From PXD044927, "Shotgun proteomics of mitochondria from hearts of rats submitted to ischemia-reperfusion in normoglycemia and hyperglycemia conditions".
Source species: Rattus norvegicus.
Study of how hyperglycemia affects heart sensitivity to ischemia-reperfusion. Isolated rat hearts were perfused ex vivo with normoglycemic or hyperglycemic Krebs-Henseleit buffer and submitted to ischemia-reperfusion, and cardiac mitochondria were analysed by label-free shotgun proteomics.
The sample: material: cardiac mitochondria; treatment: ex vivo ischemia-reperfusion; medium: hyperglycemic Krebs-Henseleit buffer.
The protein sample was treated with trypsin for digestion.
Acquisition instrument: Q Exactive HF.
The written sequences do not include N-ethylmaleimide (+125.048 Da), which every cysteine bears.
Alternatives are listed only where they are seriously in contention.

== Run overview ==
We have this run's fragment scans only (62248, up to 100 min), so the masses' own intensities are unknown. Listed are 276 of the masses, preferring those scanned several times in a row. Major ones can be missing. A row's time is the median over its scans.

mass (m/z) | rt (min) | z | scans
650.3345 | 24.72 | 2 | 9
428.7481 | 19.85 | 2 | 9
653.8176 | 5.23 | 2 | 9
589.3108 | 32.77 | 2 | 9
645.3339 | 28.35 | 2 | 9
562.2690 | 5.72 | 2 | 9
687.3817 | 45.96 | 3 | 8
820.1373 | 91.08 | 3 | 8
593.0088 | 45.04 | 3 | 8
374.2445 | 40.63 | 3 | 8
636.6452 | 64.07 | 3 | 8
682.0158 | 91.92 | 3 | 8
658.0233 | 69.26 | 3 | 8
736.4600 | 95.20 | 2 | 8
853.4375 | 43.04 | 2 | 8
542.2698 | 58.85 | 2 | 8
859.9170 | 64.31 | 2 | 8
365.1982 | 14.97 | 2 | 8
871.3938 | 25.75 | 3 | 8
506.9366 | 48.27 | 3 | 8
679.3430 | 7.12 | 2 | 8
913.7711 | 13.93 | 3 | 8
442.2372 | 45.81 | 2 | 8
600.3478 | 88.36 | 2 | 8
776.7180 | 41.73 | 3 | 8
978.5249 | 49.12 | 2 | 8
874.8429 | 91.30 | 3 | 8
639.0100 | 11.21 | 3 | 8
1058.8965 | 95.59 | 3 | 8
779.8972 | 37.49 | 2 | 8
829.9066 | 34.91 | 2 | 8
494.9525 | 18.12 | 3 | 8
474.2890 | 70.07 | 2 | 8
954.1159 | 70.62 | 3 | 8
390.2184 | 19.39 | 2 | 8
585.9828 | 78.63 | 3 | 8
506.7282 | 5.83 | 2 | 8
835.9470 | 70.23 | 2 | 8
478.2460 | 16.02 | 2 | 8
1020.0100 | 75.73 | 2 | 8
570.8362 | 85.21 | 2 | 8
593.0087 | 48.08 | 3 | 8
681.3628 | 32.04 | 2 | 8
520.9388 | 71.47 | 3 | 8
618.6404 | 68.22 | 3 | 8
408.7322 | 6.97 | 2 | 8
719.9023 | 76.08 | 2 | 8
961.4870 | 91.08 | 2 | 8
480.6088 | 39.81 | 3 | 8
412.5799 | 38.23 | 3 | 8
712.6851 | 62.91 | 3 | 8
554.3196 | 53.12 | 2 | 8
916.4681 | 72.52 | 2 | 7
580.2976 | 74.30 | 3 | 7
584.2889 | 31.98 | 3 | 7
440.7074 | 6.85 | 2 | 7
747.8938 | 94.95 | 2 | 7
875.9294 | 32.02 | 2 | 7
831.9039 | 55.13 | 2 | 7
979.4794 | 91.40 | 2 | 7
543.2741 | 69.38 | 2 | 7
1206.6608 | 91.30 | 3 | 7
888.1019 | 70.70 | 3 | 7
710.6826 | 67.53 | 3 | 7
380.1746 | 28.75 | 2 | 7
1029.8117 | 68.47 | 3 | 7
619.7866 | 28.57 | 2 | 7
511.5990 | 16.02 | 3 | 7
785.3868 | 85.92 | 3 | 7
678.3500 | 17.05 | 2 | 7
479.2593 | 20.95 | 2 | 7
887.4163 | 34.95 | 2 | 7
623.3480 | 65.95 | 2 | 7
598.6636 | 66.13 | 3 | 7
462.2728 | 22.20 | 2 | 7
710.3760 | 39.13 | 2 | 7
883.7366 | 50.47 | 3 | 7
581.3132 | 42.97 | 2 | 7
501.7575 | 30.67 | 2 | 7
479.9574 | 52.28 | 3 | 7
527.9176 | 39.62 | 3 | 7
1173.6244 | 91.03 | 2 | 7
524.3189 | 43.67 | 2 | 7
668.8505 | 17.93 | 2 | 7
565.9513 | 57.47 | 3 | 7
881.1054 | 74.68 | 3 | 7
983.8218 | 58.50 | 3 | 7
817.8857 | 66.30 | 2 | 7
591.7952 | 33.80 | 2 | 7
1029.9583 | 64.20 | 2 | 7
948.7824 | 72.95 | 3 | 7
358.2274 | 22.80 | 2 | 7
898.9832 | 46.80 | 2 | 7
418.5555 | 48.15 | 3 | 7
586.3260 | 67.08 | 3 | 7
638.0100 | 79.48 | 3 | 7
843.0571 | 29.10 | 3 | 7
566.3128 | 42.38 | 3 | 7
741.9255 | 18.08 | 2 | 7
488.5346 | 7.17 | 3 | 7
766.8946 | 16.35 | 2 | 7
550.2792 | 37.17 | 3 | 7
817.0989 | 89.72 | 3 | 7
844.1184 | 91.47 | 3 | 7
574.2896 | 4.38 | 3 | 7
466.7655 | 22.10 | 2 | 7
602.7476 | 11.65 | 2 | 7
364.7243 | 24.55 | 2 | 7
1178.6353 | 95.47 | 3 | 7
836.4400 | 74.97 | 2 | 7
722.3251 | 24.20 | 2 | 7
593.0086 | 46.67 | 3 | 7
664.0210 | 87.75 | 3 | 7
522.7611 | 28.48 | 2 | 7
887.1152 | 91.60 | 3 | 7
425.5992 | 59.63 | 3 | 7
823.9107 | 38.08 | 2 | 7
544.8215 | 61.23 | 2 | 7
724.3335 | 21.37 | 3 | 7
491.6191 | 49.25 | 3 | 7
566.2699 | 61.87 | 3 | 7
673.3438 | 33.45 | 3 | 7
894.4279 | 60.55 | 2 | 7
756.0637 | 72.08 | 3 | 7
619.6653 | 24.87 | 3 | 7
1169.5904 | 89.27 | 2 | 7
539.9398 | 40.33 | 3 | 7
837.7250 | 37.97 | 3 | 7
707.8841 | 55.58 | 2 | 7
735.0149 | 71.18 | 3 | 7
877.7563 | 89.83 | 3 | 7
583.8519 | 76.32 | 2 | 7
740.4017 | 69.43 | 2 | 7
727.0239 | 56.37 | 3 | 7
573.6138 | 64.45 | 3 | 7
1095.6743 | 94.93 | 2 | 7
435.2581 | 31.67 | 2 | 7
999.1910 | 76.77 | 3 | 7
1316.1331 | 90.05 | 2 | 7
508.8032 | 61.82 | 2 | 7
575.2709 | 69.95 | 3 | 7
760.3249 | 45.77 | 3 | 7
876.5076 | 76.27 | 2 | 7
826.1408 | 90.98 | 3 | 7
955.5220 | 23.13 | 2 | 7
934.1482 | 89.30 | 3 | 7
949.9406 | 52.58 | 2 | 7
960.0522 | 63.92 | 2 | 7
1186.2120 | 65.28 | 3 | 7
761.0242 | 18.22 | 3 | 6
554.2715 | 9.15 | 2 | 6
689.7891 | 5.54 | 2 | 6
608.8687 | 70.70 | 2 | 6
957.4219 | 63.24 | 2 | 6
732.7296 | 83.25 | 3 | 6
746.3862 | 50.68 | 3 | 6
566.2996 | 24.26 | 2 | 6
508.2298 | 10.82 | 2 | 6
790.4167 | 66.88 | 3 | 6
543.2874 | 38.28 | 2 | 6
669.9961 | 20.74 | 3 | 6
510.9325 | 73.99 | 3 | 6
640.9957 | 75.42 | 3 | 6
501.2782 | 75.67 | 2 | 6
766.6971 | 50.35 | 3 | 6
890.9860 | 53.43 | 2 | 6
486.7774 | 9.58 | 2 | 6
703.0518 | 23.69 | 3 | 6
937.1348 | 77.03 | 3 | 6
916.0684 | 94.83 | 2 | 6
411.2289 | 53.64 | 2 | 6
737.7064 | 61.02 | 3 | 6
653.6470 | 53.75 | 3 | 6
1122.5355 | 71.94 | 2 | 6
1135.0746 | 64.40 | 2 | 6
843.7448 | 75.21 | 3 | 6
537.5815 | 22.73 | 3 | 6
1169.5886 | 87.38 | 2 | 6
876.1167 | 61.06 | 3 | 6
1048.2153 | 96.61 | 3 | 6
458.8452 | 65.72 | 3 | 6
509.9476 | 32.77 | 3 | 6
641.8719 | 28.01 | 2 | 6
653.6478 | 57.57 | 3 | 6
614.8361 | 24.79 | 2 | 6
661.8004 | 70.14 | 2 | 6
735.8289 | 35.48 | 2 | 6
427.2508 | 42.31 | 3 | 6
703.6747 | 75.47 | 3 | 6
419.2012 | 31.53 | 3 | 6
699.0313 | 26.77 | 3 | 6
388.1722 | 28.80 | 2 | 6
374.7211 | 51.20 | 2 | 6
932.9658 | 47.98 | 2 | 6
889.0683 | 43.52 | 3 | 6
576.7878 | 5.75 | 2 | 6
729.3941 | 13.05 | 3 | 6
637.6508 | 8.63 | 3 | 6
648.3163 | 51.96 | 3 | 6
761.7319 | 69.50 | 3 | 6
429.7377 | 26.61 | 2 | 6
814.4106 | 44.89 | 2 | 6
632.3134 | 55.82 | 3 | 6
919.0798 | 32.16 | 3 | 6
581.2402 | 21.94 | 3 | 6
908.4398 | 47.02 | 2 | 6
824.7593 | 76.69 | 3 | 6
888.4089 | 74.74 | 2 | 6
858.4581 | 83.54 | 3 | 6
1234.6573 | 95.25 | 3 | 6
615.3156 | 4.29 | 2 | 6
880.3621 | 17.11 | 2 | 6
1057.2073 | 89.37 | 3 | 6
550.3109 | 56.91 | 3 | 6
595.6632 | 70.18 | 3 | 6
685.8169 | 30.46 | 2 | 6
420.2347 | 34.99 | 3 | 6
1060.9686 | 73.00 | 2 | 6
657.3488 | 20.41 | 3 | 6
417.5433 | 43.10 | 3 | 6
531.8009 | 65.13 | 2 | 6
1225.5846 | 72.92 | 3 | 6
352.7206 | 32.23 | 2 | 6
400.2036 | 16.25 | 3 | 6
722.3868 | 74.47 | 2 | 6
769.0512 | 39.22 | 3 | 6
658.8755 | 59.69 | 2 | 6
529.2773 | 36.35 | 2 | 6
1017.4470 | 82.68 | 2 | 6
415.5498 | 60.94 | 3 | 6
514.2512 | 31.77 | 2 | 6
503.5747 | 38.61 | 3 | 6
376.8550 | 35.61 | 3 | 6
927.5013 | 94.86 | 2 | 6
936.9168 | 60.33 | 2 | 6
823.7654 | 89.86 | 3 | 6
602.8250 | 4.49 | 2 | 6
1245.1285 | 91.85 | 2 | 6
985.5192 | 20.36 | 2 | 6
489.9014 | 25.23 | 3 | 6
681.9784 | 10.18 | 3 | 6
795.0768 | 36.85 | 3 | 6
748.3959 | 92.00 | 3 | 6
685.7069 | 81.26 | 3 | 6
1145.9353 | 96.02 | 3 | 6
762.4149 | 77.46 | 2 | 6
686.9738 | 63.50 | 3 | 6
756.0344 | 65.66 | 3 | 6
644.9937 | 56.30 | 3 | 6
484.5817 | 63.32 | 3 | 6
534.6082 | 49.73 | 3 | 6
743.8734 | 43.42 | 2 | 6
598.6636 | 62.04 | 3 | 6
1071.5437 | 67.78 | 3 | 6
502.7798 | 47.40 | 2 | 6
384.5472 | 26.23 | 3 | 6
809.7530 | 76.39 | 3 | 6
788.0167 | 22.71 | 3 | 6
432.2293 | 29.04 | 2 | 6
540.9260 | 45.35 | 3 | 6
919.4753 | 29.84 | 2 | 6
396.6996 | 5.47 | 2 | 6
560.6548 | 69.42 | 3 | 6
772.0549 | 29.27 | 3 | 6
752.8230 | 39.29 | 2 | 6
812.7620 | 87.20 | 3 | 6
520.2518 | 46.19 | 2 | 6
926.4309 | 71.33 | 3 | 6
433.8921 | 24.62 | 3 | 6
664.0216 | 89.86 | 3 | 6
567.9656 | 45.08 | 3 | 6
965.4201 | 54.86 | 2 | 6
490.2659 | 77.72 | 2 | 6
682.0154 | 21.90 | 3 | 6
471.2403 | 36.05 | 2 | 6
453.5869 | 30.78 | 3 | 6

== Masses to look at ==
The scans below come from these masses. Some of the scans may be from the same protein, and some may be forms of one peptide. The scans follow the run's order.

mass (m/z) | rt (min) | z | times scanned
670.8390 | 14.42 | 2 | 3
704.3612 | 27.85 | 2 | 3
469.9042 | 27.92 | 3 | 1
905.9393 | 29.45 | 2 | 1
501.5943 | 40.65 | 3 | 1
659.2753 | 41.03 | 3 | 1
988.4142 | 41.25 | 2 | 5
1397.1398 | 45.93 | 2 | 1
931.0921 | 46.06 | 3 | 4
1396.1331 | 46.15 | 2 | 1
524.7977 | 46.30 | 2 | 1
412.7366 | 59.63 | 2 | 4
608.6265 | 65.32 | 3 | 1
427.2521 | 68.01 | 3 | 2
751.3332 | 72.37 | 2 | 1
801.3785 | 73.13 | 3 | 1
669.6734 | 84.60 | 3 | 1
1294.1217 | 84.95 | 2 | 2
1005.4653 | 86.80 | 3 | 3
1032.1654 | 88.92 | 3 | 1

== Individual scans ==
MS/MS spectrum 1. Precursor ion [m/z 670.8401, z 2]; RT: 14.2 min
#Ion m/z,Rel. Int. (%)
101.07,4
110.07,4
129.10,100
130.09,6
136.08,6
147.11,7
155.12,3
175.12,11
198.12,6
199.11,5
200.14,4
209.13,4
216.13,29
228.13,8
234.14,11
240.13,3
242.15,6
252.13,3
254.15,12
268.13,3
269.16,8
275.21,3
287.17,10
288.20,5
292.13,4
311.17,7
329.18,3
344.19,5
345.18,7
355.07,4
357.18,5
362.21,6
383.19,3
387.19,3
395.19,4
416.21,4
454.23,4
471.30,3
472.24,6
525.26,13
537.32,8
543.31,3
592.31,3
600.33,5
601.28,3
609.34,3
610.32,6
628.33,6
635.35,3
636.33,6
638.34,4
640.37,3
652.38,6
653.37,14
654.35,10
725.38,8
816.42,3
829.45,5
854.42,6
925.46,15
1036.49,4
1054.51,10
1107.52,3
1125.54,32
Peptide candidates:
- SKAEAESLYQSK (near certain)
Protein: Keratin, type II cytoskeletal 1 (KRT1, P04264, Homo sapiens) (or a close relative), a common contaminant
What each peak is: y1+ = 147.11 | y2+ = 234.14 | y3+ = 362.21 | y4+ = 525.26 | y5+ = 638.34 | y6+ = 725.38 | y7+ = 854.42 | y8+ = 925.46 | y9+ = 1054.51 | y10+ = 1125.54 | b2+ = 216.13 | b3+ = 287.17 | b4+ = 416.21 | b8+ = 816.42 | b10+ = 1107.52 | y1-H2O+ = 129.10 | y1-NH3+ = 130.09 | y3-H2O+ = 344.19 | y3-NH3+ = 345.18 | y8-H2O++ = 454.23 | y9-H2O+ = 1036.49 | b2-H2O+ = 198.12 | b2-NH3+ = 199.11 | b3-H2O+ = 269.16 | internal-KA = 200.14 | internal-YQ = 292.13 | internal-KAE-H2O = 311.17 | internal-KAE = 329.18 | immonium Q = 101.07 | immonium Y = 136.08

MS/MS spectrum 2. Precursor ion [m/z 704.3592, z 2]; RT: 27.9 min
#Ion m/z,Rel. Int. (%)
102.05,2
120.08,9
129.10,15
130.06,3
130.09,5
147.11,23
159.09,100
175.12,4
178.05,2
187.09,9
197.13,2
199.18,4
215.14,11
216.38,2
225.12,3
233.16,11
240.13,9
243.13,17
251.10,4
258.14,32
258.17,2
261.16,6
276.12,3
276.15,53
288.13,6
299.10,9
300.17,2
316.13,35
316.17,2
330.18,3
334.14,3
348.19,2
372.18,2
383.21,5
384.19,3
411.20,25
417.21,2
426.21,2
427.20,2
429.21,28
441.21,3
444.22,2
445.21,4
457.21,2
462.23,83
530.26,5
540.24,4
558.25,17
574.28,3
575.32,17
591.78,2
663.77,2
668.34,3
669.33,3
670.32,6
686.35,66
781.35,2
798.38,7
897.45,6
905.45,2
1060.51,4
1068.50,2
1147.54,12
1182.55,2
Peptide candidates:
- FLSYVQTQHER (very likely)
Protein: 2-methoxy-6-polyprenyl-1,4-benzoquinol methylase, mitochondrial (Coq5, Q4G064)
What each peak is: y1+ = 175.12 | y3+ = 441.21 | y5+ = 670.32 | y6+ = 798.38 | y7+ = 897.45 | y8+ = 1060.51 | y9+ = 1147.54 | y9++ = 574.28 | b2+ = 261.16 | b3+ = 348.19 | y6-NH3+ = 781.35 | b3-H2O+ = 330.18 | a2+ = 233.16 | immonium E = 102.05 | immonium F = 120.08

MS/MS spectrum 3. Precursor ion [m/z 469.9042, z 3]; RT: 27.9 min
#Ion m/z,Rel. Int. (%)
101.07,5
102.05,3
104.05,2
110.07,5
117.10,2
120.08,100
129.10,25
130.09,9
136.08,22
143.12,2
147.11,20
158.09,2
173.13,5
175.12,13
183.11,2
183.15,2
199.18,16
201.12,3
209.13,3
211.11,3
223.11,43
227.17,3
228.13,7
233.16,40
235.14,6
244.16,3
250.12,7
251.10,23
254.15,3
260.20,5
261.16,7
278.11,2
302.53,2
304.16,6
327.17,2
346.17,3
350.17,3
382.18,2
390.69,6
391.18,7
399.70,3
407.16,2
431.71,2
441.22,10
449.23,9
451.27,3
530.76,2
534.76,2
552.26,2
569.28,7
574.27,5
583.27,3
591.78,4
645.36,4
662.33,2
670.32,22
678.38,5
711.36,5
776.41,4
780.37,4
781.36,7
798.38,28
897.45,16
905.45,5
Same neutral mass as scan 2, at another charge and at about the same time. The peaks in common include that scan's b2+, y1+, y3+, y5+, y6+, y7+ and y9++.
Peptide candidates:
- FLSYVQTQHER (near certain)
Protein: 2-methoxy-6-polyprenyl-1,4-benzoquinol methylase, mitochondrial (Coq5, Q4G064)
What each peak is: y1+ = 175.12 | y2+ = 304.16 | y3+ = 441.22 | y4+ = 569.28 | y5+ = 670.32 | y6+ = 798.38 | y6++ = 399.70 | y7+ = 897.45 | y7++ = 449.23 | y8++ = 530.76 | y9++ = 574.27 | b2+ = 261.16 | y1-NH3+ = 158.09 | y6-H2O+ = 780.37 | y6-NH3+ = 781.36 | y6-H2O++ = 390.69 | y6-NH3++ = 391.18 | a2+ = 233.16 | internal-LS-CO = 173.13 | internal-LS-H2O = 183.11 | internal-LS = 201.12 | internal-SY-CO = 223.11 | internal-VQ = 228.13 | internal-SY = 251.10 | internal-SYV = 350.17 | immonium Q = 101.07 | immonium E = 102.05 | immonium H = 110.07 | immonium F = 120.08 | immonium Y = 136.08

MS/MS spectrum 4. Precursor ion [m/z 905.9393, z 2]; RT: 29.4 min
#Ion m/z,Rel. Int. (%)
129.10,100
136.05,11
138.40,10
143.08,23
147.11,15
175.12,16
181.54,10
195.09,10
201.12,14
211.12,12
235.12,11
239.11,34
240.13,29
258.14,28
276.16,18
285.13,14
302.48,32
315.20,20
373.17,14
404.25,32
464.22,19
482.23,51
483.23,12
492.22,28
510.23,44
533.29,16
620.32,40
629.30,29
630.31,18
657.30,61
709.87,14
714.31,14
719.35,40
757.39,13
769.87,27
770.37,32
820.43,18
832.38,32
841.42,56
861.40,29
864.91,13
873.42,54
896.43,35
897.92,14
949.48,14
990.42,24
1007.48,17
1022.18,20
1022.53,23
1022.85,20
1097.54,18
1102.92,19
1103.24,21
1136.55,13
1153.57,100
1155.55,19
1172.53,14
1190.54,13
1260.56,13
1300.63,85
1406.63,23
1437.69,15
Peptide candidates:
- AAETHFGFETVSEKEK picked at isotope +1 (near certain)
Protein: 2-methoxy-6-polyprenyl-1,4-benzoquinol methylase, mitochondrial (Coq5, Q4G064)
What each peak is: y1+ = 147.11 | y2+ = 276.16 | y3+ = 404.25 | y4+ = 533.29 | y5+ = 620.32 | y7+ = 820.43 | y8+ = 949.48 | y10+ = 1153.57 | y11+ = 1300.63 | y12+ = 1437.69 | y12++ = 719.35 | y13++ = 769.87 | b2+ = 143.08 | b4+ = 373.17 | b5+ = 510.23 | b6+ = 657.30 | b7+ = 714.31 | b8+ = 861.40 | b9+ = 990.42 | b11+ = 1190.54 | b13+ = 1406.63 | b15++ = 832.38 | y1-H2O+ = 129.10 | y2-H2O+ = 258.14 | y10-NH3+ = 1136.55 | b5-H2O+ = 492.22 | b11-H2O+ = 1172.53 | a5+ = 482.23 | precursor-H2O++ = 896.43 | internal-TV = 201.12 | internal-TH-CO = 211.12 | internal-TH = 239.11 | internal-HF = 285.13 | y13++ isotope = 770.37

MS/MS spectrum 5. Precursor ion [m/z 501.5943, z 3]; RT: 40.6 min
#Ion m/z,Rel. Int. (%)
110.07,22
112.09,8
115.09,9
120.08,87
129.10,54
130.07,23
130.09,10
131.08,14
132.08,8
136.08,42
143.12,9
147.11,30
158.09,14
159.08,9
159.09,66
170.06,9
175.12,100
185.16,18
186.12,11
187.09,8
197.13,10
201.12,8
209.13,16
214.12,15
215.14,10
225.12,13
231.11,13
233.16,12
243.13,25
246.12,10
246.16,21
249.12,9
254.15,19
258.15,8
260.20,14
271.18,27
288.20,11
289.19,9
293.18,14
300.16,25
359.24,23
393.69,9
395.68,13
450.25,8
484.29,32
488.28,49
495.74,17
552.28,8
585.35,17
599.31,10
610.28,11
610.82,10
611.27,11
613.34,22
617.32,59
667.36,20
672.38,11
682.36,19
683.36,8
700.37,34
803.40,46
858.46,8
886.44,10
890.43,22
Peptide candidates:
- TRQNLSWEEIAR (near certain)
Protein: 2-methoxy-6-polyprenyl-1,4-benzoquinol methylase, mitochondrial (Coq5, Q4G064)
What each peak is: y1+ = 175.12 | y2+ = 246.16 | y3+ = 359.24 | y4+ = 488.28 | y5+ = 617.32 | y6+ = 803.40 | y7+ = 890.43 | b2+ = 258.15 | b5+ = 613.34 | b6+ = 700.37 | b7+ = 886.44 | y1-NH3+ = 158.09 | y5-H2O+ = 599.31 | y5-H2O++ = 300.16 | y6-NH3++ = 393.69 | b6-H2O+ = 682.36 | a5+ = 585.35 | a7+ = 858.46 | internal-LS = 201.12 | internal-EI-CO = 215.14 | internal-EI-H2O = 225.12 | internal-EI = 243.13 | immonium R-NH3 = 112.09 | immonium W = 159.09

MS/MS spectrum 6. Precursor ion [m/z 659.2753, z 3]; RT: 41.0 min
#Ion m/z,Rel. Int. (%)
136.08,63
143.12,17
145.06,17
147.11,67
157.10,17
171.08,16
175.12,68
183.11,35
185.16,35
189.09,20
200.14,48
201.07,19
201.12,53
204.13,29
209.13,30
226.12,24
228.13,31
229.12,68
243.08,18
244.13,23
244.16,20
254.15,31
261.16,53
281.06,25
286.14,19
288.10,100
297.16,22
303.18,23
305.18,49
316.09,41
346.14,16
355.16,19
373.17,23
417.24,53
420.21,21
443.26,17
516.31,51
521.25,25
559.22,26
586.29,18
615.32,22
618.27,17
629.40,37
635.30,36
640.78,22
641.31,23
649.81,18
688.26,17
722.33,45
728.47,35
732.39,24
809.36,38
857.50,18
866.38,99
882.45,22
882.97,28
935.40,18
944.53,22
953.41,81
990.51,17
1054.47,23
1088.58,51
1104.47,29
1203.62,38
Peptide candidates:
- SCSGVEFSTSGSSNTDTGK (near certain)
Protein: Non-selective voltage-gated ion channel VDAC2 (Vdac2, P81155)
What each peak is: y1+ = 147.11 | y2+ = 204.13 | y3+ = 305.18 | y4+ = 420.21 | y5+ = 521.25 | y6+ = 635.30 | y7+ = 722.33 | y8+ = 809.36 | y9+ = 866.38 | y10+ = 953.41 | y11+ = 1054.47 | b2+ = 316.09 | b5+ = 559.22 | b6+ = 688.26 | y6-NH3+ = 618.27 | y10-H2O+ = 935.40 | a2+ = 288.10 | internal-SGV-H2O = 226.12 | internal-SGV = 244.13 | internal-GVE = 286.14
Another precursor seems to contribute: IDSGSEVIVGVNK (2+), giving b2+ = 229.12 | y2+ = 261.16 | b4+ = 373.17 | y4+ = 417.24 | y5+ = 516.31 | y7+ = 728.47 | y8+ = 857.50 | y9+ = 944.53 | y12+ = 1203.62

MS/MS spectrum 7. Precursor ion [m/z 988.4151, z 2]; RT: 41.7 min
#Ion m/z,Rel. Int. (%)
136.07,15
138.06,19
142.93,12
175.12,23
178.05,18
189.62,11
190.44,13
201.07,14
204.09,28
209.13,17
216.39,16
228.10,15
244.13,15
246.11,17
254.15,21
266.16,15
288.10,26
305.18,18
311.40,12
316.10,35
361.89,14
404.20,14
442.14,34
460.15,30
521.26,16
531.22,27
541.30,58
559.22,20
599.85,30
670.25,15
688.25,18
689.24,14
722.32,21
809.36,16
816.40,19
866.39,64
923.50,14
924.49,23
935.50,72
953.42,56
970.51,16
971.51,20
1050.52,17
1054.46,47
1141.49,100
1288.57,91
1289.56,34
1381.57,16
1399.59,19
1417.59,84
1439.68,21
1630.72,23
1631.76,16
The same neutral mass as scan 6, in a different charge state. The peaks in common include scan 6's b6+, y3+, y5+, y7+, y8+, y9+, y10+ and y11+.
Peptide candidates:
- SCSGVEFSTSGSSNTDTGK (near certain)
Protein: Non-selective voltage-gated ion channel VDAC2 (Vdac2, P81155)
What each peak is: y3+ = 305.18 | y5+ = 521.26 | y7+ = 722.32 | y8+ = 809.36 | y9+ = 866.39 | y10+ = 953.42 | y11+ = 1054.46 | y12+ = 1141.49 | y13+ = 1288.57 | y14+ = 1417.59 | b2+ = 316.10 | b4+ = 460.15 | b5+ = 559.22 | b6+ = 688.25 | y14-H2O+ = 1399.59 | b4-H2O+ = 442.14 | b6-H2O+ = 670.25 | a2+ = 288.10 | a5+ = 531.22 | internal-SGV = 244.13 | internal-TSG = 246.11

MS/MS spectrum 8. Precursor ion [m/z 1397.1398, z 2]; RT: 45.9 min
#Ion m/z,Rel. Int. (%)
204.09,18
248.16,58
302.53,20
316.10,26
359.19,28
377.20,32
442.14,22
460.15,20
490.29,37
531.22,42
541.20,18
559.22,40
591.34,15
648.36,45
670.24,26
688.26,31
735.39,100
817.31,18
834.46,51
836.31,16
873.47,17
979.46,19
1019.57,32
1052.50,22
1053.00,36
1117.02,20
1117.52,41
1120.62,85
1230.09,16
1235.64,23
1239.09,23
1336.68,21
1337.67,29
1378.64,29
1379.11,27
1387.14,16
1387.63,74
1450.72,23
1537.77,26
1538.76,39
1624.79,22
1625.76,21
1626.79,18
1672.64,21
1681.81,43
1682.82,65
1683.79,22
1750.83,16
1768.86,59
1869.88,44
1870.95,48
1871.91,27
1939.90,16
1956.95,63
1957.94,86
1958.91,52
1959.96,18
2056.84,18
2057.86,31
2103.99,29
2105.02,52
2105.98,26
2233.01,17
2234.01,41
Peptide candidates:
- SCSGVEFSTSGSSNTDTGKVSGTLETK picked at isotope +2 (near certain)
Protein: Non-selective voltage-gated ion channel VDAC2 (Vdac2, P81155)
What each peak is: y2+ = 248.16 | y3+ = 377.20 | y4+ = 490.29 | y5+ = 591.34 | y6+ = 648.36 | y7+ = 735.39 | y8+ = 834.46 | y10+ = 1019.57 | y11+ = 1120.62 | y12+ = 1235.64 | y13+ = 1336.68 | y14+ = 1450.72 | y15+ = 1537.77 | y16+ = 1624.79 | y17+ = 1681.81 | y18+ = 1768.86 | y19+ = 1869.88 | y20+ = 1956.95 | y21+ = 2103.99 | y21++ = 1052.50 | y22+ = 2233.01 | y22++ = 1117.02 | b2+ = 316.10 | b4+ = 460.15 | b5+ = 559.22 | b6+ = 688.26 | b20+ = 2056.84 | y3-H2O+ = 359.19 | y18-H2O+ = 1750.83 | y20-NH3+ = 1939.90 | y25-NH3++ = 1230.09 | b4-H2O+ = 442.14 | b5-H2O+ = 541.20 | b6-H2O+ = 670.24 | b7-H2O+ = 817.31 | a5+ = 531.22 | precursor-H2O++ = 1387.14 | precursor-NH3++ = 1387.63 | y21++ isotope = 1053.00 | y22++ isotope = 1117.52 | y15+ isotope = 1538.76 | y17+ isotope = 1682.82 | y20+ isotope = 1957.94 | y22+ isotope = 2234.01

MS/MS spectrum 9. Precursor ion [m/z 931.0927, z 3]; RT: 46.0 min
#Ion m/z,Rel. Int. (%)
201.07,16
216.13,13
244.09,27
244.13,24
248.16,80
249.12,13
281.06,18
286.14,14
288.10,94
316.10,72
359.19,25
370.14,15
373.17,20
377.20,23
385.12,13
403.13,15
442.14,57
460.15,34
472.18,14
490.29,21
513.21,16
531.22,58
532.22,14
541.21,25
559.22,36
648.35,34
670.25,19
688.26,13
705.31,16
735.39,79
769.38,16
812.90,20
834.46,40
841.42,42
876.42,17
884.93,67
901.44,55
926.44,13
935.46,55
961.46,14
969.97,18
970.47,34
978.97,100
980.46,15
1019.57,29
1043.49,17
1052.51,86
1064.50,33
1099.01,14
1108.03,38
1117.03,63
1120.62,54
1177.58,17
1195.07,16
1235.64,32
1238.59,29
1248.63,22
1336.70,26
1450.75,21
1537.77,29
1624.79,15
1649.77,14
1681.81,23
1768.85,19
Relative to scan 7, the neutral mass is about 815.44 Da heavier. The peaks in common include that scan's b2+, b4+, b5+ and b6+. Moved by the same mass: that scan's y3+ to 1120.62 (y11+ here), y5+ to 1336.70 (y13+ here), y7+ to 1537.77 (y15+ here), y8+ to 1624.79 (y16+ here), y9+ to 1681.81 (y17+ here).
Peptide candidates:
- SCSGVEFSTSGSSNTDTGKVSGTLETK (near certain)
Protein: Non-selective voltage-gated ion channel VDAC2 (Vdac2, P81155)
What each peak is: y2+ = 248.16 | y3+ = 377.20 | y4+ = 490.29 | y6+ = 648.35 | y7+ = 735.39 | y8+ = 834.46 | y10+ = 1019.57 | y11+ = 1120.62 | y12+ = 1235.64 | y13+ = 1336.70 | y14+ = 1450.75 | y15+ = 1537.77 | y15++ = 769.38 | y16+ = 1624.79 | y16++ = 812.90 | y17+ = 1681.81 | y17++ = 841.42 | y18+ = 1768.85 | y18++ = 884.93 | y19++ = 935.46 | y20++ = 978.97 | y21++ = 1052.51 | y22++ = 1117.03 | y24++ = 1195.07 | y25++ = 1238.59 | b2+ = 316.10 | b3+ = 403.13 | b4+ = 460.15 | b5+ = 559.22 | b6+ = 688.26 | y3-H2O+ = 359.19 | y18-NH3++ = 876.42 | y19-H2O++ = 926.44 | y20-H2O++ = 969.97 | y21-H2O++ = 1043.49 | y22-H2O++ = 1108.03 | b3-H2O+ = 385.12 | b4-H2O+ = 442.14 | b5-H2O+ = 541.21 | b6-H2O+ = 670.25 | a2+ = 288.10 | a5+ = 531.22 | internal-SGV = 244.13 | internal-GVE = 286.14 | internal-SGVE = 373.17 | internal-CSGV = 472.18 | y20-H2O++ isotope = 970.47

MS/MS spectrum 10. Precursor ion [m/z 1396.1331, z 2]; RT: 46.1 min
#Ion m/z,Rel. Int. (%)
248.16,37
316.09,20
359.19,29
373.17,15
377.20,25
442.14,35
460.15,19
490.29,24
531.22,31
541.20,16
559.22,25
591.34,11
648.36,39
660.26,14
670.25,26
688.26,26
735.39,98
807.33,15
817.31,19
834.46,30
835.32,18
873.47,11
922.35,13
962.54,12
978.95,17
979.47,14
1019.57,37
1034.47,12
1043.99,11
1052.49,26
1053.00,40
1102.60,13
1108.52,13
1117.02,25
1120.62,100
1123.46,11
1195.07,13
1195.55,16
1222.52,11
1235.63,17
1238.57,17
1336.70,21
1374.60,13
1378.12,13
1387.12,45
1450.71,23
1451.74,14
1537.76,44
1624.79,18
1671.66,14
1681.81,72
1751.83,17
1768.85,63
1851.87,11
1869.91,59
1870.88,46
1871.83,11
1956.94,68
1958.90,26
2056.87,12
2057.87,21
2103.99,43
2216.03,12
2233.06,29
The same neutral mass as scan 9, at another charge and at about the same time. Shared peaks include that scan's y16+, y17+, y18+, y20++, y21++, y22++, y24++ and y25++.
Peptide candidates:
- SCSGVEFSTSGSSNTDTGKVSGTLETK (near certain)
Protein: Non-selective voltage-gated ion channel VDAC2 (Vdac2, P81155)
What each peak is: y2+ = 248.16 | y3+ = 377.20 | y4+ = 490.29 | y5+ = 591.34 | y6+ = 648.36 | y7+ = 735.39 | y8+ = 834.46 | y9+ = 962.54 | y10+ = 1019.57 | y11+ = 1120.62 | y12+ = 1235.63 | y13+ = 1336.70 | y15+ = 1537.76 | y16+ = 1624.79 | y17+ = 1681.81 | y18+ = 1768.85 | y19+ = 1869.91 | y20+ = 1956.94 | y20++ = 978.95 | y21+ = 2103.99 | y21++ = 1052.49 | y22+ = 2233.06 | y22++ = 1117.02 | y24++ = 1195.07 | y25++ = 1238.57 | b2+ = 316.09 | b4+ = 460.15 | b5+ = 559.22 | b6+ = 688.26 | b7+ = 835.32 | b8+ = 922.35 | b16+ = 1671.66 | b20+ = 2056.87 | y3-H2O+ = 359.19 | y11-H2O+ = 1102.60 | y18-NH3+ = 1751.83 | y19-H2O+ = 1851.87 | y21-NH3++ = 1043.99 | y22-NH3+ = 2216.03 | y22-NH3++ = 1108.52 | b4-H2O+ = 442.14 | b5-H2O+ = 541.20 | b6-H2O+ = 670.25 | b7-H2O+ = 817.31 | a5+ = 531.22 | a6+ = 660.26 | a7+ = 807.33 | precursor-H2O++ = 1387.12 | internal-SGVE = 373.17 | y21++ isotope = 1053.00 | b20+ isotope = 2057.87

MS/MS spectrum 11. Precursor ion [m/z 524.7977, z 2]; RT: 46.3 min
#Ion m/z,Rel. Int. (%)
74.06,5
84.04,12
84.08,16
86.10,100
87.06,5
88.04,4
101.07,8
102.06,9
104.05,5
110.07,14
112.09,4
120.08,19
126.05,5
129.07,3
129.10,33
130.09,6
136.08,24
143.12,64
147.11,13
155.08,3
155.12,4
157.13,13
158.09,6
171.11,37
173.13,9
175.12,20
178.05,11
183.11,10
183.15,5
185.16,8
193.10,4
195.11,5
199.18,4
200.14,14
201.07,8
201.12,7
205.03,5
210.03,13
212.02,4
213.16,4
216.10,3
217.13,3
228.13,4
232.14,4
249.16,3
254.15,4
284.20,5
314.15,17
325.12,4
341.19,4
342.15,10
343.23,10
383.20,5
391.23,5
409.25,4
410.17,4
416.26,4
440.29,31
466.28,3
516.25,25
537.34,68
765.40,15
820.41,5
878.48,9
Peptide candidates:
- AVLCPPPVK (near certain)
Protein: Ras-related C3 botulinum toxin substrate 1 (Rac1, Q6RUV5)
What each peak is: y1+ = 147.11 | y3+ = 343.23 | y4+ = 440.29 | y5+ = 537.34 | y6+ = 765.40 | y6++ = 383.20 | y7+ = 878.48 | b2+ = 171.11 | b3+ = 284.20 | y1-H2O+ = 129.10 | y1-NH3+ = 130.09 | a2+ = 143.12 | internal-VL-CO = 185.16 | internal-PP = 195.11 | internal-VL = 213.16 | internal-LC-CO = 314.15 | internal-LC = 342.15 | internal-PPPV = 391.23 | immonium K-NH3 = 84.08 | immonium L/I = 86.10

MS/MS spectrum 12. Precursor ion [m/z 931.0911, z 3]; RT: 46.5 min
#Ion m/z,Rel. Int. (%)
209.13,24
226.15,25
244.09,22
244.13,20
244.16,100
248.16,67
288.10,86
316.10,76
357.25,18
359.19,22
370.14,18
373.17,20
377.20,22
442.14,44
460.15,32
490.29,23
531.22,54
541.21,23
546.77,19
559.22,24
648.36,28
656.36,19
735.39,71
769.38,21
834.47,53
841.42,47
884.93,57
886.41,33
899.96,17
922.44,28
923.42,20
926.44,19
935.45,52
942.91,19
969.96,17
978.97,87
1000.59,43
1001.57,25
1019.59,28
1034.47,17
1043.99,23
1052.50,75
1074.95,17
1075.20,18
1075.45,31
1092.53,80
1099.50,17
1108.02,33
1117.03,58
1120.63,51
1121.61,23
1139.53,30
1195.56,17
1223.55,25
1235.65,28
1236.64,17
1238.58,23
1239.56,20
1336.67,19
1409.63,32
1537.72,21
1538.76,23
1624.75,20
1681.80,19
Same neutral mass as scan 10, at another charge and at about the same time. The peaks in common include that scan's y11+, y12+, y13+, y17+, y20++, y21++, y22++ and y25++.
Peptide candidates:
- SCSGVEFSTSGSSNTDTGKVSGTLETK (near certain)
Protein: Non-selective voltage-gated ion channel VDAC2 (Vdac2, P81155)
What each peak is: y2+ = 248.16 | y3+ = 377.20 | y4+ = 490.29 | y6+ = 648.36 | y7+ = 735.39 | y8+ = 834.47 | y10+ = 1019.59 | y11+ = 1120.63 | y12+ = 1235.65 | y13+ = 1336.67 | y15++ = 769.38 | y17+ = 1681.80 | y17++ = 841.42 | y18++ = 884.93 | y19++ = 935.45 | y20++ = 978.97 | y21++ = 1052.50 | y22++ = 1117.03 | y25++ = 1238.58 | b2+ = 316.10 | b4+ = 460.15 | b5+ = 559.22 | y3-H2O+ = 359.19 | y10-H2O+ = 1001.57 | y19-H2O++ = 926.44 | y20-H2O++ = 969.96 | y21-NH3++ = 1043.99 | y22-H2O++ = 1108.02 | b4-H2O+ = 442.14 | b5-H2O+ = 541.21 | a2+ = 288.10 | a5+ = 531.22 | internal-SGV = 244.13 | internal-SGVE = 373.17

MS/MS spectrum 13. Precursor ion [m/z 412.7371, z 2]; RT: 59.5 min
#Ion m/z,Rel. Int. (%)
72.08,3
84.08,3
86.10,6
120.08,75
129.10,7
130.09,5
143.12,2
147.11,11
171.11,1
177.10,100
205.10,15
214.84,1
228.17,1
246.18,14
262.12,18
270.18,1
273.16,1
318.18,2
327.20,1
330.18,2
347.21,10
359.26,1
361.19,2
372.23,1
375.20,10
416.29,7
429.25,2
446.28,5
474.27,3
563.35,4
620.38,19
Peptide candidates:
- GFGFGLVK (near certain)
Protein: Non-selective voltage-gated ion channel VDAC2 (Vdac2, P81155)
What each peak is: y1+ = 147.11 | y2+ = 246.18 | y3+ = 359.26 | y4+ = 416.29 | y5+ = 563.35 | y6+ = 620.38 | b2+ = 205.10 | b3+ = 262.12 | y1-H2O+ = 129.10 | y1-NH3+ = 130.09 | y2-H2O+ = 228.17 | a2+ = 177.10 | internal-GL-CO = 143.12 | internal-GL = 171.11 | internal-GLV = 270.18 | internal-FGL = 318.18 | internal-GFGL = 375.20 | immonium V = 72.08 | immonium K-NH3 = 84.08 | immonium L/I = 86.10 | immonium F = 120.08

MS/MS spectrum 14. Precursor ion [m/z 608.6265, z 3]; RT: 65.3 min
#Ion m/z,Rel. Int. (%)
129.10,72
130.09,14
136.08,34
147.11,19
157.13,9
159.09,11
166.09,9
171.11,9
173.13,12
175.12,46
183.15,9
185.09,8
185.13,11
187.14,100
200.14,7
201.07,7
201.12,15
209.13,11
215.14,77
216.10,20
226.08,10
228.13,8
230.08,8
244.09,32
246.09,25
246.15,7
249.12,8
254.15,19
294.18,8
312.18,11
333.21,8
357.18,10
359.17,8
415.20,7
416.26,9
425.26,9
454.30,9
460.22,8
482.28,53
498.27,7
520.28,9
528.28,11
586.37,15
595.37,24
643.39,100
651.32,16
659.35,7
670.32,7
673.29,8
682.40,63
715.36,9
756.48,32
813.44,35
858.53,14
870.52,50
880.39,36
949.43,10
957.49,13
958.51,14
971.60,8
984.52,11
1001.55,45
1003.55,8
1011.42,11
Peptide candidates:
- KYDLMNDMMSLGIHR (near certain)
Protein: 2-methoxy-6-polyprenyl-1,4-benzoquinol methylase, mitochondrial (Coq5, Q4G064)
What each peak is: y1+ = 175.12 | y2+ = 312.18 | y3+ = 425.26 | y4+ = 482.28 | y5+ = 595.37 | y6+ = 682.40 | y7+ = 813.44 | b4+ = 520.28 | b5+ = 651.32 | b7+ = 880.39 | b8+ = 1011.42 | internal-LMN = 359.17 | immonium Y = 136.08

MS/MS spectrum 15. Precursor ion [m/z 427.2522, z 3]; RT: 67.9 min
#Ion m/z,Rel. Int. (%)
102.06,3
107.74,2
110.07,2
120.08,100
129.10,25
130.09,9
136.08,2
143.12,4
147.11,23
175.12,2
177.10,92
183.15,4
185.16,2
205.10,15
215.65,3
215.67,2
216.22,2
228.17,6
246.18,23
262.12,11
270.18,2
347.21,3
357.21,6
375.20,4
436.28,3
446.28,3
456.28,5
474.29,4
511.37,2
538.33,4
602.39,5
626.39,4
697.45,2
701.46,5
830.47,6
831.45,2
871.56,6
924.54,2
Relative to scan 13, this peptide measures about 455.28 Da heavier. The peaks in common include scan 13's b2+, b3+, y1+ and y2+. Shifted by that mass: scan 13's y4+ to 871.56 (y8+ here).
Peptide candidates:
- GFGFGLVKLDVK (near certain)
Protein: Non-selective voltage-gated ion channel VDAC2 (Vdac2, P81155)
What each peak is: y1+ = 147.11 | y2+ = 246.18 | y4+ = 474.29 | y5+ = 602.39 | y6+ = 701.46 | y8+ = 871.56 | y8++ = 436.28 | y10++ = 538.33 | b2+ = 205.10 | b3+ = 262.12 | y1-H2O+ = 129.10 | y1-NH3+ = 130.09 | y2-H2O+ = 228.17 | y4-H2O+ = 456.28 | a2+ = 177.10 | internal-GLV = 270.18 | internal-KLD = 357.21 | internal-GFGL = 375.20 | immonium F = 120.08

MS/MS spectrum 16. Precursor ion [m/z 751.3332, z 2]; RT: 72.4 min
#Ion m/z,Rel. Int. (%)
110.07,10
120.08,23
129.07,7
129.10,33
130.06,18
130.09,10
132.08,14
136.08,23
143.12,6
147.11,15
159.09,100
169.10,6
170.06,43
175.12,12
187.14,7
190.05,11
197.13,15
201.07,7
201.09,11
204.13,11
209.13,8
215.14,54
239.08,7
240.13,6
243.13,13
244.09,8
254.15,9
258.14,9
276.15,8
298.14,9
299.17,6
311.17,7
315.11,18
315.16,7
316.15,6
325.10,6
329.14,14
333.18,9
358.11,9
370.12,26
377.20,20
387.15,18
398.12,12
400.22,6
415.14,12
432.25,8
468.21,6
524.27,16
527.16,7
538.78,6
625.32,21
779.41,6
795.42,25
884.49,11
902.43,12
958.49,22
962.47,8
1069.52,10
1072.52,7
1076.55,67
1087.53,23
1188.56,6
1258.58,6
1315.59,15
Peptide candidates:
- WCEYGLTFTEK (very likely)
Protein: Non-selective voltage-gated ion channel VDAC2 (Vdac2, P81155)
What each peak is: y1+ = 147.11 | y2+ = 276.15 | y3+ = 377.20 | y4+ = 524.27 | y5+ = 625.32 | y7+ = 795.42 | y8+ = 958.49 | y9+ = 1087.53 | y10+ = 1315.59 | b2+ = 415.14 | y1-H2O+ = 129.10 | y1-NH3+ = 130.09 | y2-H2O+ = 258.14 | y9-H2O+ = 1069.52 | a2+ = 387.15 | immonium F = 120.08 | immonium Y = 136.08 | immonium W = 159.09

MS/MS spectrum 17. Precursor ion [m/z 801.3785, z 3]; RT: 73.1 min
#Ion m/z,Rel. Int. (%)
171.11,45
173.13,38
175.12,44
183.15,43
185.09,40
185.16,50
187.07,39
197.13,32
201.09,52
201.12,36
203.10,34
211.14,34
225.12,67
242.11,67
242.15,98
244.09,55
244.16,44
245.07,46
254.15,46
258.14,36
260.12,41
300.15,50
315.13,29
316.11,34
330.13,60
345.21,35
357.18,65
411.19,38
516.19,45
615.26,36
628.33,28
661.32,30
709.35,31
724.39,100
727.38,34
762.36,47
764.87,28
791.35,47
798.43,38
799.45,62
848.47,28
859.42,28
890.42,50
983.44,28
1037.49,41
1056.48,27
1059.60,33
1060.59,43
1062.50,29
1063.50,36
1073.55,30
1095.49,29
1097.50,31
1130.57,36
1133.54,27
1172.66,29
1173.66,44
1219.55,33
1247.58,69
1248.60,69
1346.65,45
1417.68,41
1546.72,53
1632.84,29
Peptide candidates: none found

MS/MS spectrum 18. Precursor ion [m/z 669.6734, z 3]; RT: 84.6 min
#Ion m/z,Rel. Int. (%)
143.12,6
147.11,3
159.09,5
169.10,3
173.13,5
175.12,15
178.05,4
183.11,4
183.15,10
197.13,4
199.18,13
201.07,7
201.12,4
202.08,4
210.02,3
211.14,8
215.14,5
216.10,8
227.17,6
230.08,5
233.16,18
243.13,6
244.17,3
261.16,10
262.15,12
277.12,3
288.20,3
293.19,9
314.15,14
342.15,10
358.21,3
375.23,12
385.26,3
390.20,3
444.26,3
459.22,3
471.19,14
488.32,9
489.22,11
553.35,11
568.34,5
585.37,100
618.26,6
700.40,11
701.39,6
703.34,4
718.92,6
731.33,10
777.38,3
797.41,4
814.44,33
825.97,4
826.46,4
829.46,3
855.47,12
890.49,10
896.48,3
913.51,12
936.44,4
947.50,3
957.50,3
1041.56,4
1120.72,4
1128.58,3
Peptide candidates:
- FLCLEFSQVNDPLISR picked at isotope +1 (near certain)
Protein: 2-methoxy-6-polyprenyl-1,4-benzoquinol methylase, mitochondrial (Coq5, Q4G064)
What each peak is: y1+ = 175.12 | y2+ = 262.15 | y3+ = 375.23 | y4+ = 488.32 | y5+ = 585.37 | y5++ = 293.19 | y6+ = 700.40 | y7+ = 814.44 | y8+ = 913.51 | y9+ = 1041.56 | b2+ = 261.16 | b3+ = 489.22 | b5+ = 731.33 | y3-NH3+ = 358.21 | y5-NH3+ = 568.34 | y7-NH3+ = 797.41 | y8-NH3+ = 896.48 | a2+ = 233.16 | a5+ = 703.34 | internal-IS-CO = 173.13 | internal-IS-H2O = 183.11 | internal-PL-CO = 183.15 | internal-LI-CO = 199.18 | internal-IS = 201.12 | internal-ND-CO = 202.08 | internal-PL = 211.14 | internal-LE-CO = 215.14 | internal-SQ = 216.10 | internal-LI = 227.17 | internal-ND = 230.08 | internal-LE = 243.13 | internal-EF = 277.12 | internal-LC-CO = 314.15 | internal-LC = 342.15 | internal-LEF = 390.20 | internal-CLE = 471.19 | internal-CLEF = 618.26

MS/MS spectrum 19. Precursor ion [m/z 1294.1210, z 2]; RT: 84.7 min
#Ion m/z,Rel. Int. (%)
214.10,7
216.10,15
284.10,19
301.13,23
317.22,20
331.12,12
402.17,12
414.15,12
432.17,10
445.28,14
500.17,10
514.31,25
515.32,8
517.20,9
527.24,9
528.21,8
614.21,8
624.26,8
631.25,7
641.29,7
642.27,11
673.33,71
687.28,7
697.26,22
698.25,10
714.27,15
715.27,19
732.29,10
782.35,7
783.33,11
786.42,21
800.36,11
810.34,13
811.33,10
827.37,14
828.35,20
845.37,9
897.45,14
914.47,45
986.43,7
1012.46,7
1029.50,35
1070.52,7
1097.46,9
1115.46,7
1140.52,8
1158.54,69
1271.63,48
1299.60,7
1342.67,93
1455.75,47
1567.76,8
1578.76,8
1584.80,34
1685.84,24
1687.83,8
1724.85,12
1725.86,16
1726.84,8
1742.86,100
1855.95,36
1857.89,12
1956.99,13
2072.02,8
Peptide candidates:
- WNTDNTLGTEIAIEDQICQGLK (near certain)
Protein: Non-selective voltage-gated ion channel VDAC2 (Vdac2, P81155)
What each peak is: y3+ = 317.22 | y4+ = 445.28 | y5+ = 673.33 | y6+ = 786.42 | y7+ = 914.47 | y8+ = 1029.50 | y9+ = 1158.54 | y10+ = 1271.63 | y11+ = 1342.67 | y12+ = 1455.75 | y13+ = 1584.80 | y14+ = 1685.84 | y15+ = 1742.86 | y16+ = 1855.95 | y17+ = 1956.99 | b2+ = 301.13 | b3+ = 402.17 | b4+ = 517.20 | b5+ = 631.25 | b6+ = 732.29 | b7+ = 845.37 | y7-NH3+ = 897.45 | y9-H2O+ = 1140.52 | y13-NH3+ = 1567.76 | y15-H2O+ = 1724.85 | b2-NH3+ = 284.10 | b4-NH3+ = 500.17 | b6-NH3+ = 715.27 | b7-H2O+ = 827.37 | b7-NH3+ = 828.35 | b10-NH3+ = 1115.46 | internal-NT = 216.10 | internal-NTD = 331.12 | internal-TDNT = 432.17 | y15-H2O+ isotope = 1725.86

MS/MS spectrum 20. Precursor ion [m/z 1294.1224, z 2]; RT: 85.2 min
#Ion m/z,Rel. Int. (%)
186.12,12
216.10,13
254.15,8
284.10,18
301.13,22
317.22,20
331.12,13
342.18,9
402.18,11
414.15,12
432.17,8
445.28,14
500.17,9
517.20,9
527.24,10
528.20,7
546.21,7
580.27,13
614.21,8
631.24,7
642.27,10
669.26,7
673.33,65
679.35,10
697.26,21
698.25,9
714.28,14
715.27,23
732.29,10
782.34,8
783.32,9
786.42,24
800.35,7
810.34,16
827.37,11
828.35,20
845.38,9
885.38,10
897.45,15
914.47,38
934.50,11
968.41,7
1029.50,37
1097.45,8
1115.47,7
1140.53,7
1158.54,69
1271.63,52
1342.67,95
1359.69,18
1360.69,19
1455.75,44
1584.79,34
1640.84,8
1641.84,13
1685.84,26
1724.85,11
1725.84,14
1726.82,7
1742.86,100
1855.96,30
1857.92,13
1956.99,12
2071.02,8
The same precursor as scan 19. Shared peaks include scan 19's y10+, y11+, y12+, y13+, y14+, y15+, y16+ and y17+.
Peptide candidates:
- WNTDNTLGTEIAIEDQICQGLK (near certain)
Protein: Non-selective voltage-gated ion channel VDAC2 (Vdac2, P81155)
What each peak is: y3+ = 317.22 | y4+ = 445.28 | y5+ = 673.33 | y6+ = 786.42 | y7+ = 914.47 | y8+ = 1029.50 | y9+ = 1158.54 | y10+ = 1271.63 | y11+ = 1342.67 | y12+ = 1455.75 | y13+ = 1584.79 | y14+ = 1685.84 | y15+ = 1742.86 | y16+ = 1855.96 | y17+ = 1956.99 | y18+ = 2071.02 | b2+ = 301.13 | b3+ = 402.18 | b5+ = 631.24 | b6+ = 732.29 | b7+ = 845.38 | y7-NH3+ = 897.45 | y9-H2O+ = 1140.53 | y15-H2O+ = 1724.85 | y15-NH3+ = 1725.84 | b2-NH3+ = 284.10 | b6-H2O+ = 714.28 | b6-NH3+ = 715.27 | b7-H2O+ = 827.37 | b7-NH3+ = 828.35 | b8-NH3+ = 885.38 | b10-NH3+ = 1115.47 | internal-NT = 216.10 | internal-NTD = 331.12 | internal-TDNT = 432.17

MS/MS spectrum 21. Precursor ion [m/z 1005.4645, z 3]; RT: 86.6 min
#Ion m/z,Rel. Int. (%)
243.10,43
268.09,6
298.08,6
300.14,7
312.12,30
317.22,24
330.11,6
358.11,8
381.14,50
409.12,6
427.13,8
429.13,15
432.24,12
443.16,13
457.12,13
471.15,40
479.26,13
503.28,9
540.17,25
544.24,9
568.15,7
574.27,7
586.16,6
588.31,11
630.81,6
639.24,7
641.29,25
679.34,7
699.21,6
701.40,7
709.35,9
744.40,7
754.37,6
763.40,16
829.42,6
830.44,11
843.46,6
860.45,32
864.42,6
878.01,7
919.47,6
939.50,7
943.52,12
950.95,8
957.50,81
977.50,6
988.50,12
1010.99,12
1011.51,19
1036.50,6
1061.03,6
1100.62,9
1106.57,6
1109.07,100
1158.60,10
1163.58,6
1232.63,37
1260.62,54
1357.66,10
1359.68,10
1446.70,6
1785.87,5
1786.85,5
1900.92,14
Peptide candidates:
- (ac)-AECCVPVCQRPICIPPPYADLGK (near certain)
Protein: Non-selective voltage-gated ion channel VDAC2 (Vdac2, P81155)
What each peak is: y3+ = 317.22 | y4+ = 432.24 | y5+ = 503.28 | y7+ = 763.40 | y8+ = 860.45 | y9+ = 957.50 | y9++ = 479.26 | y16++ = 1010.99 | y18++ = 1109.07 | y19++ = 1158.60 | b2+ = 243.10 | b3+ = 471.15 | b4+ = 699.21 | a3+ = 443.16 | internal-EC-CO = 330.11 | internal-EC = 358.11 | internal-CC-CO = 429.13 | internal-CC = 457.12 | internal-PPYAD = 544.24 | internal-ECC-H2O = 568.15 | internal-ECC = 586.16 | internal-PPPYAD = 641.29 | internal-PVCQR = 709.35

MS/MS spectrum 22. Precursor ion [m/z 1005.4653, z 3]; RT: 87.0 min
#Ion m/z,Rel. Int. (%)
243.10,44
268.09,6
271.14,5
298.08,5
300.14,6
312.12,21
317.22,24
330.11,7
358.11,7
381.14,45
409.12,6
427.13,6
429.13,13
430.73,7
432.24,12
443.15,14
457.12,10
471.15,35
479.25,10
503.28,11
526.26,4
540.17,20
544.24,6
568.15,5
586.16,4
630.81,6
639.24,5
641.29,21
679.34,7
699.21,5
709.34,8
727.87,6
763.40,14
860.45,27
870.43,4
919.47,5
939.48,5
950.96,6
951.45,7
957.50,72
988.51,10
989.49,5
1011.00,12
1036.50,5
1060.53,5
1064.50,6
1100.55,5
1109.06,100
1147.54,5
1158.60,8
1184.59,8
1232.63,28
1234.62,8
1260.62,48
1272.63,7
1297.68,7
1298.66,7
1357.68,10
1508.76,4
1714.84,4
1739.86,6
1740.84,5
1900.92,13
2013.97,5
The same precursor as scan 21 and at about the same time. Shared peaks include that scan's y5+, y7+, y8+, y9+, y9++, y16++, y18++ and y19++.
Peptide candidates:
- (ac)-AECCVPVCQRPICIPPPYADLGK (near certain)
Protein: Non-selective voltage-gated ion channel VDAC2 (Vdac2, P81155)
What each peak is: y3+ = 317.22 | y4+ = 432.24 | y5+ = 503.28 | y7+ = 763.40 | y8+ = 860.45 | y8++ = 430.73 | y9+ = 957.50 | y9++ = 479.25 | y16++ = 1011.00 | y17++ = 1060.53 | y18++ = 1109.06 | y19++ = 1158.60 | y20++ = 1272.63 | b2+ = 243.10 | b3+ = 471.15 | b4+ = 699.21 | y9-H2O+ = 939.48 | y18-NH3++ = 1100.55 | internal-EC-CO = 330.11 | internal-EC = 358.11 | internal-CC-CO = 429.13 | internal-CC = 457.12 | internal-PPPYA = 526.26 | internal-PPYAD = 544.24 | internal-ECC-H2O = 568.15 | internal-ECC = 586.16 | internal-PPPYAD = 641.29 | internal-PVCQR = 709.34

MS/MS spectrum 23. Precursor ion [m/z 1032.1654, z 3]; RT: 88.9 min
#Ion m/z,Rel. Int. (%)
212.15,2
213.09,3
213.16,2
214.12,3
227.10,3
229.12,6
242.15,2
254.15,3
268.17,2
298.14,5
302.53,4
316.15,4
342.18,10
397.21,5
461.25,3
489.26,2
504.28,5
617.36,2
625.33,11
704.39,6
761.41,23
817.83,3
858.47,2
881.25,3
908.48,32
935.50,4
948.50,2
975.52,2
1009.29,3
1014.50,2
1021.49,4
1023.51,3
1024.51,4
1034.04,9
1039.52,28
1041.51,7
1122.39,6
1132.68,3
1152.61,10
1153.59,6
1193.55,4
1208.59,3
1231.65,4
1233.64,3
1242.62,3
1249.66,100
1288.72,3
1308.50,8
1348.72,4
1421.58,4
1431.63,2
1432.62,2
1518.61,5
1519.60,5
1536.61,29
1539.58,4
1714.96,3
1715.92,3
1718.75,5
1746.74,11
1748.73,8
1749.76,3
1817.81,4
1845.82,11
Peptide candidates:
- DISVLQCHGDCDPLVPLMFGSLTVER (near certain)
Protein: Acyl-protein thioesterase 1 (Lypla1, P70470)
What each peak is: y4+ = 504.28 | y5+ = 617.36 | y6+ = 704.39 | y7+ = 761.41 | y8+ = 908.48 | y9+ = 1039.52 | y10+ = 1152.61 | y11+ = 1249.66 | y11++ = 625.33 | y12+ = 1348.72 | b2+ = 229.12 | b3+ = 316.15 | b8+ = 1021.49 | b11+ = 1421.58 | b12+ = 1536.61 | b14+ = 1746.74 | b15+ = 1845.82 | y11-H2O+ = 1231.65 | b3-H2O+ = 298.14 | b4-H2O+ = 397.21 | b12-H2O+ = 1518.61 | b12-NH3+ = 1519.60 | a14+ = 1718.75 | a15+ = 1817.81 | internal-DP = 213.09 | internal-VL = 213.16 | internal-LQ = 242.15 | internal-PLM = 342.18 | internal-PLMF = 489.26

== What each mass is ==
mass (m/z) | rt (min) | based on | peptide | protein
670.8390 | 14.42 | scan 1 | SKAEAESLYQSK | KRT1 of Homo sapiens (or a close relative), a contaminant
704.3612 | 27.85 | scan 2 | FLSYVQTQHER | Coq5
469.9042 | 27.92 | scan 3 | FLSYVQTQHER | Coq5
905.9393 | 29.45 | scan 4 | AAETHFGFETVSEKEK picked at isotope +1 | Coq5
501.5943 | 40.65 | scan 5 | TRQNLSWEEIAR | Coq5
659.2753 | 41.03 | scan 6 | SCSGVEFSTSGSSNTDTGK | Vdac2
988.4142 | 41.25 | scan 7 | SCSGVEFSTSGSSNTDTGK | Vdac2
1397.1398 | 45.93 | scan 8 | SCSGVEFSTSGSSNTDTGKVSGTLETK picked at isotope +2 | Vdac2
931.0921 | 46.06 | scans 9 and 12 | SCSGVEFSTSGSSNTDTGKVSGTLETK | Vdac2
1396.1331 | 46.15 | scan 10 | SCSGVEFSTSGSSNTDTGKVSGTLETK | Vdac2
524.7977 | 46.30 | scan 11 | AVLCPPPVK | Rac1
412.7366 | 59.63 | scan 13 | GFGFGLVK | Vdac2
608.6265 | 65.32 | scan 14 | KYDLMNDMMSLGIHR | Coq5
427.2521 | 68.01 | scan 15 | GFGFGLVKLDVK | Vdac2
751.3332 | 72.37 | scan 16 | WCEYGLTFTEK | Vdac2
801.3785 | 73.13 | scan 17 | not assigned | -
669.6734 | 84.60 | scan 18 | FLCLEFSQVNDPLISR picked at isotope +1 | Coq5
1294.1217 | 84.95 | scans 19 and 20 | WNTDNTLGTEIAIEDQICQGLK | Vdac2
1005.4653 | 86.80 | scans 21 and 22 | (ac)-AECCVPVCQRPICIPPPYADLGK | Vdac2
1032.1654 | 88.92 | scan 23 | DISVLQCHGDCDPLVPLMFGSLTVER | Lypla1

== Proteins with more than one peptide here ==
- Scans 2, 3, 4, 5, 14 and 18: 5 peptides of 2-methoxy-6-polyprenyl-1,4-benzoquinol methylase, mitochondrial (Coq5, Q4G064). These scans cover residues 49-64, 78-92, 124-134, 142-153 and 242-257 of its 327 residues.
- Scans 6, 7, 8, 9, 10, 12, 13, 15, 16, 19, 20, 21 and 22: 7 peptides of Non-selective voltage-gated ion channel VDAC2 (Vdac2, P81155). These scans cover residues 2-24, 33-44, 47-73 and 76-108 of its 295 residues.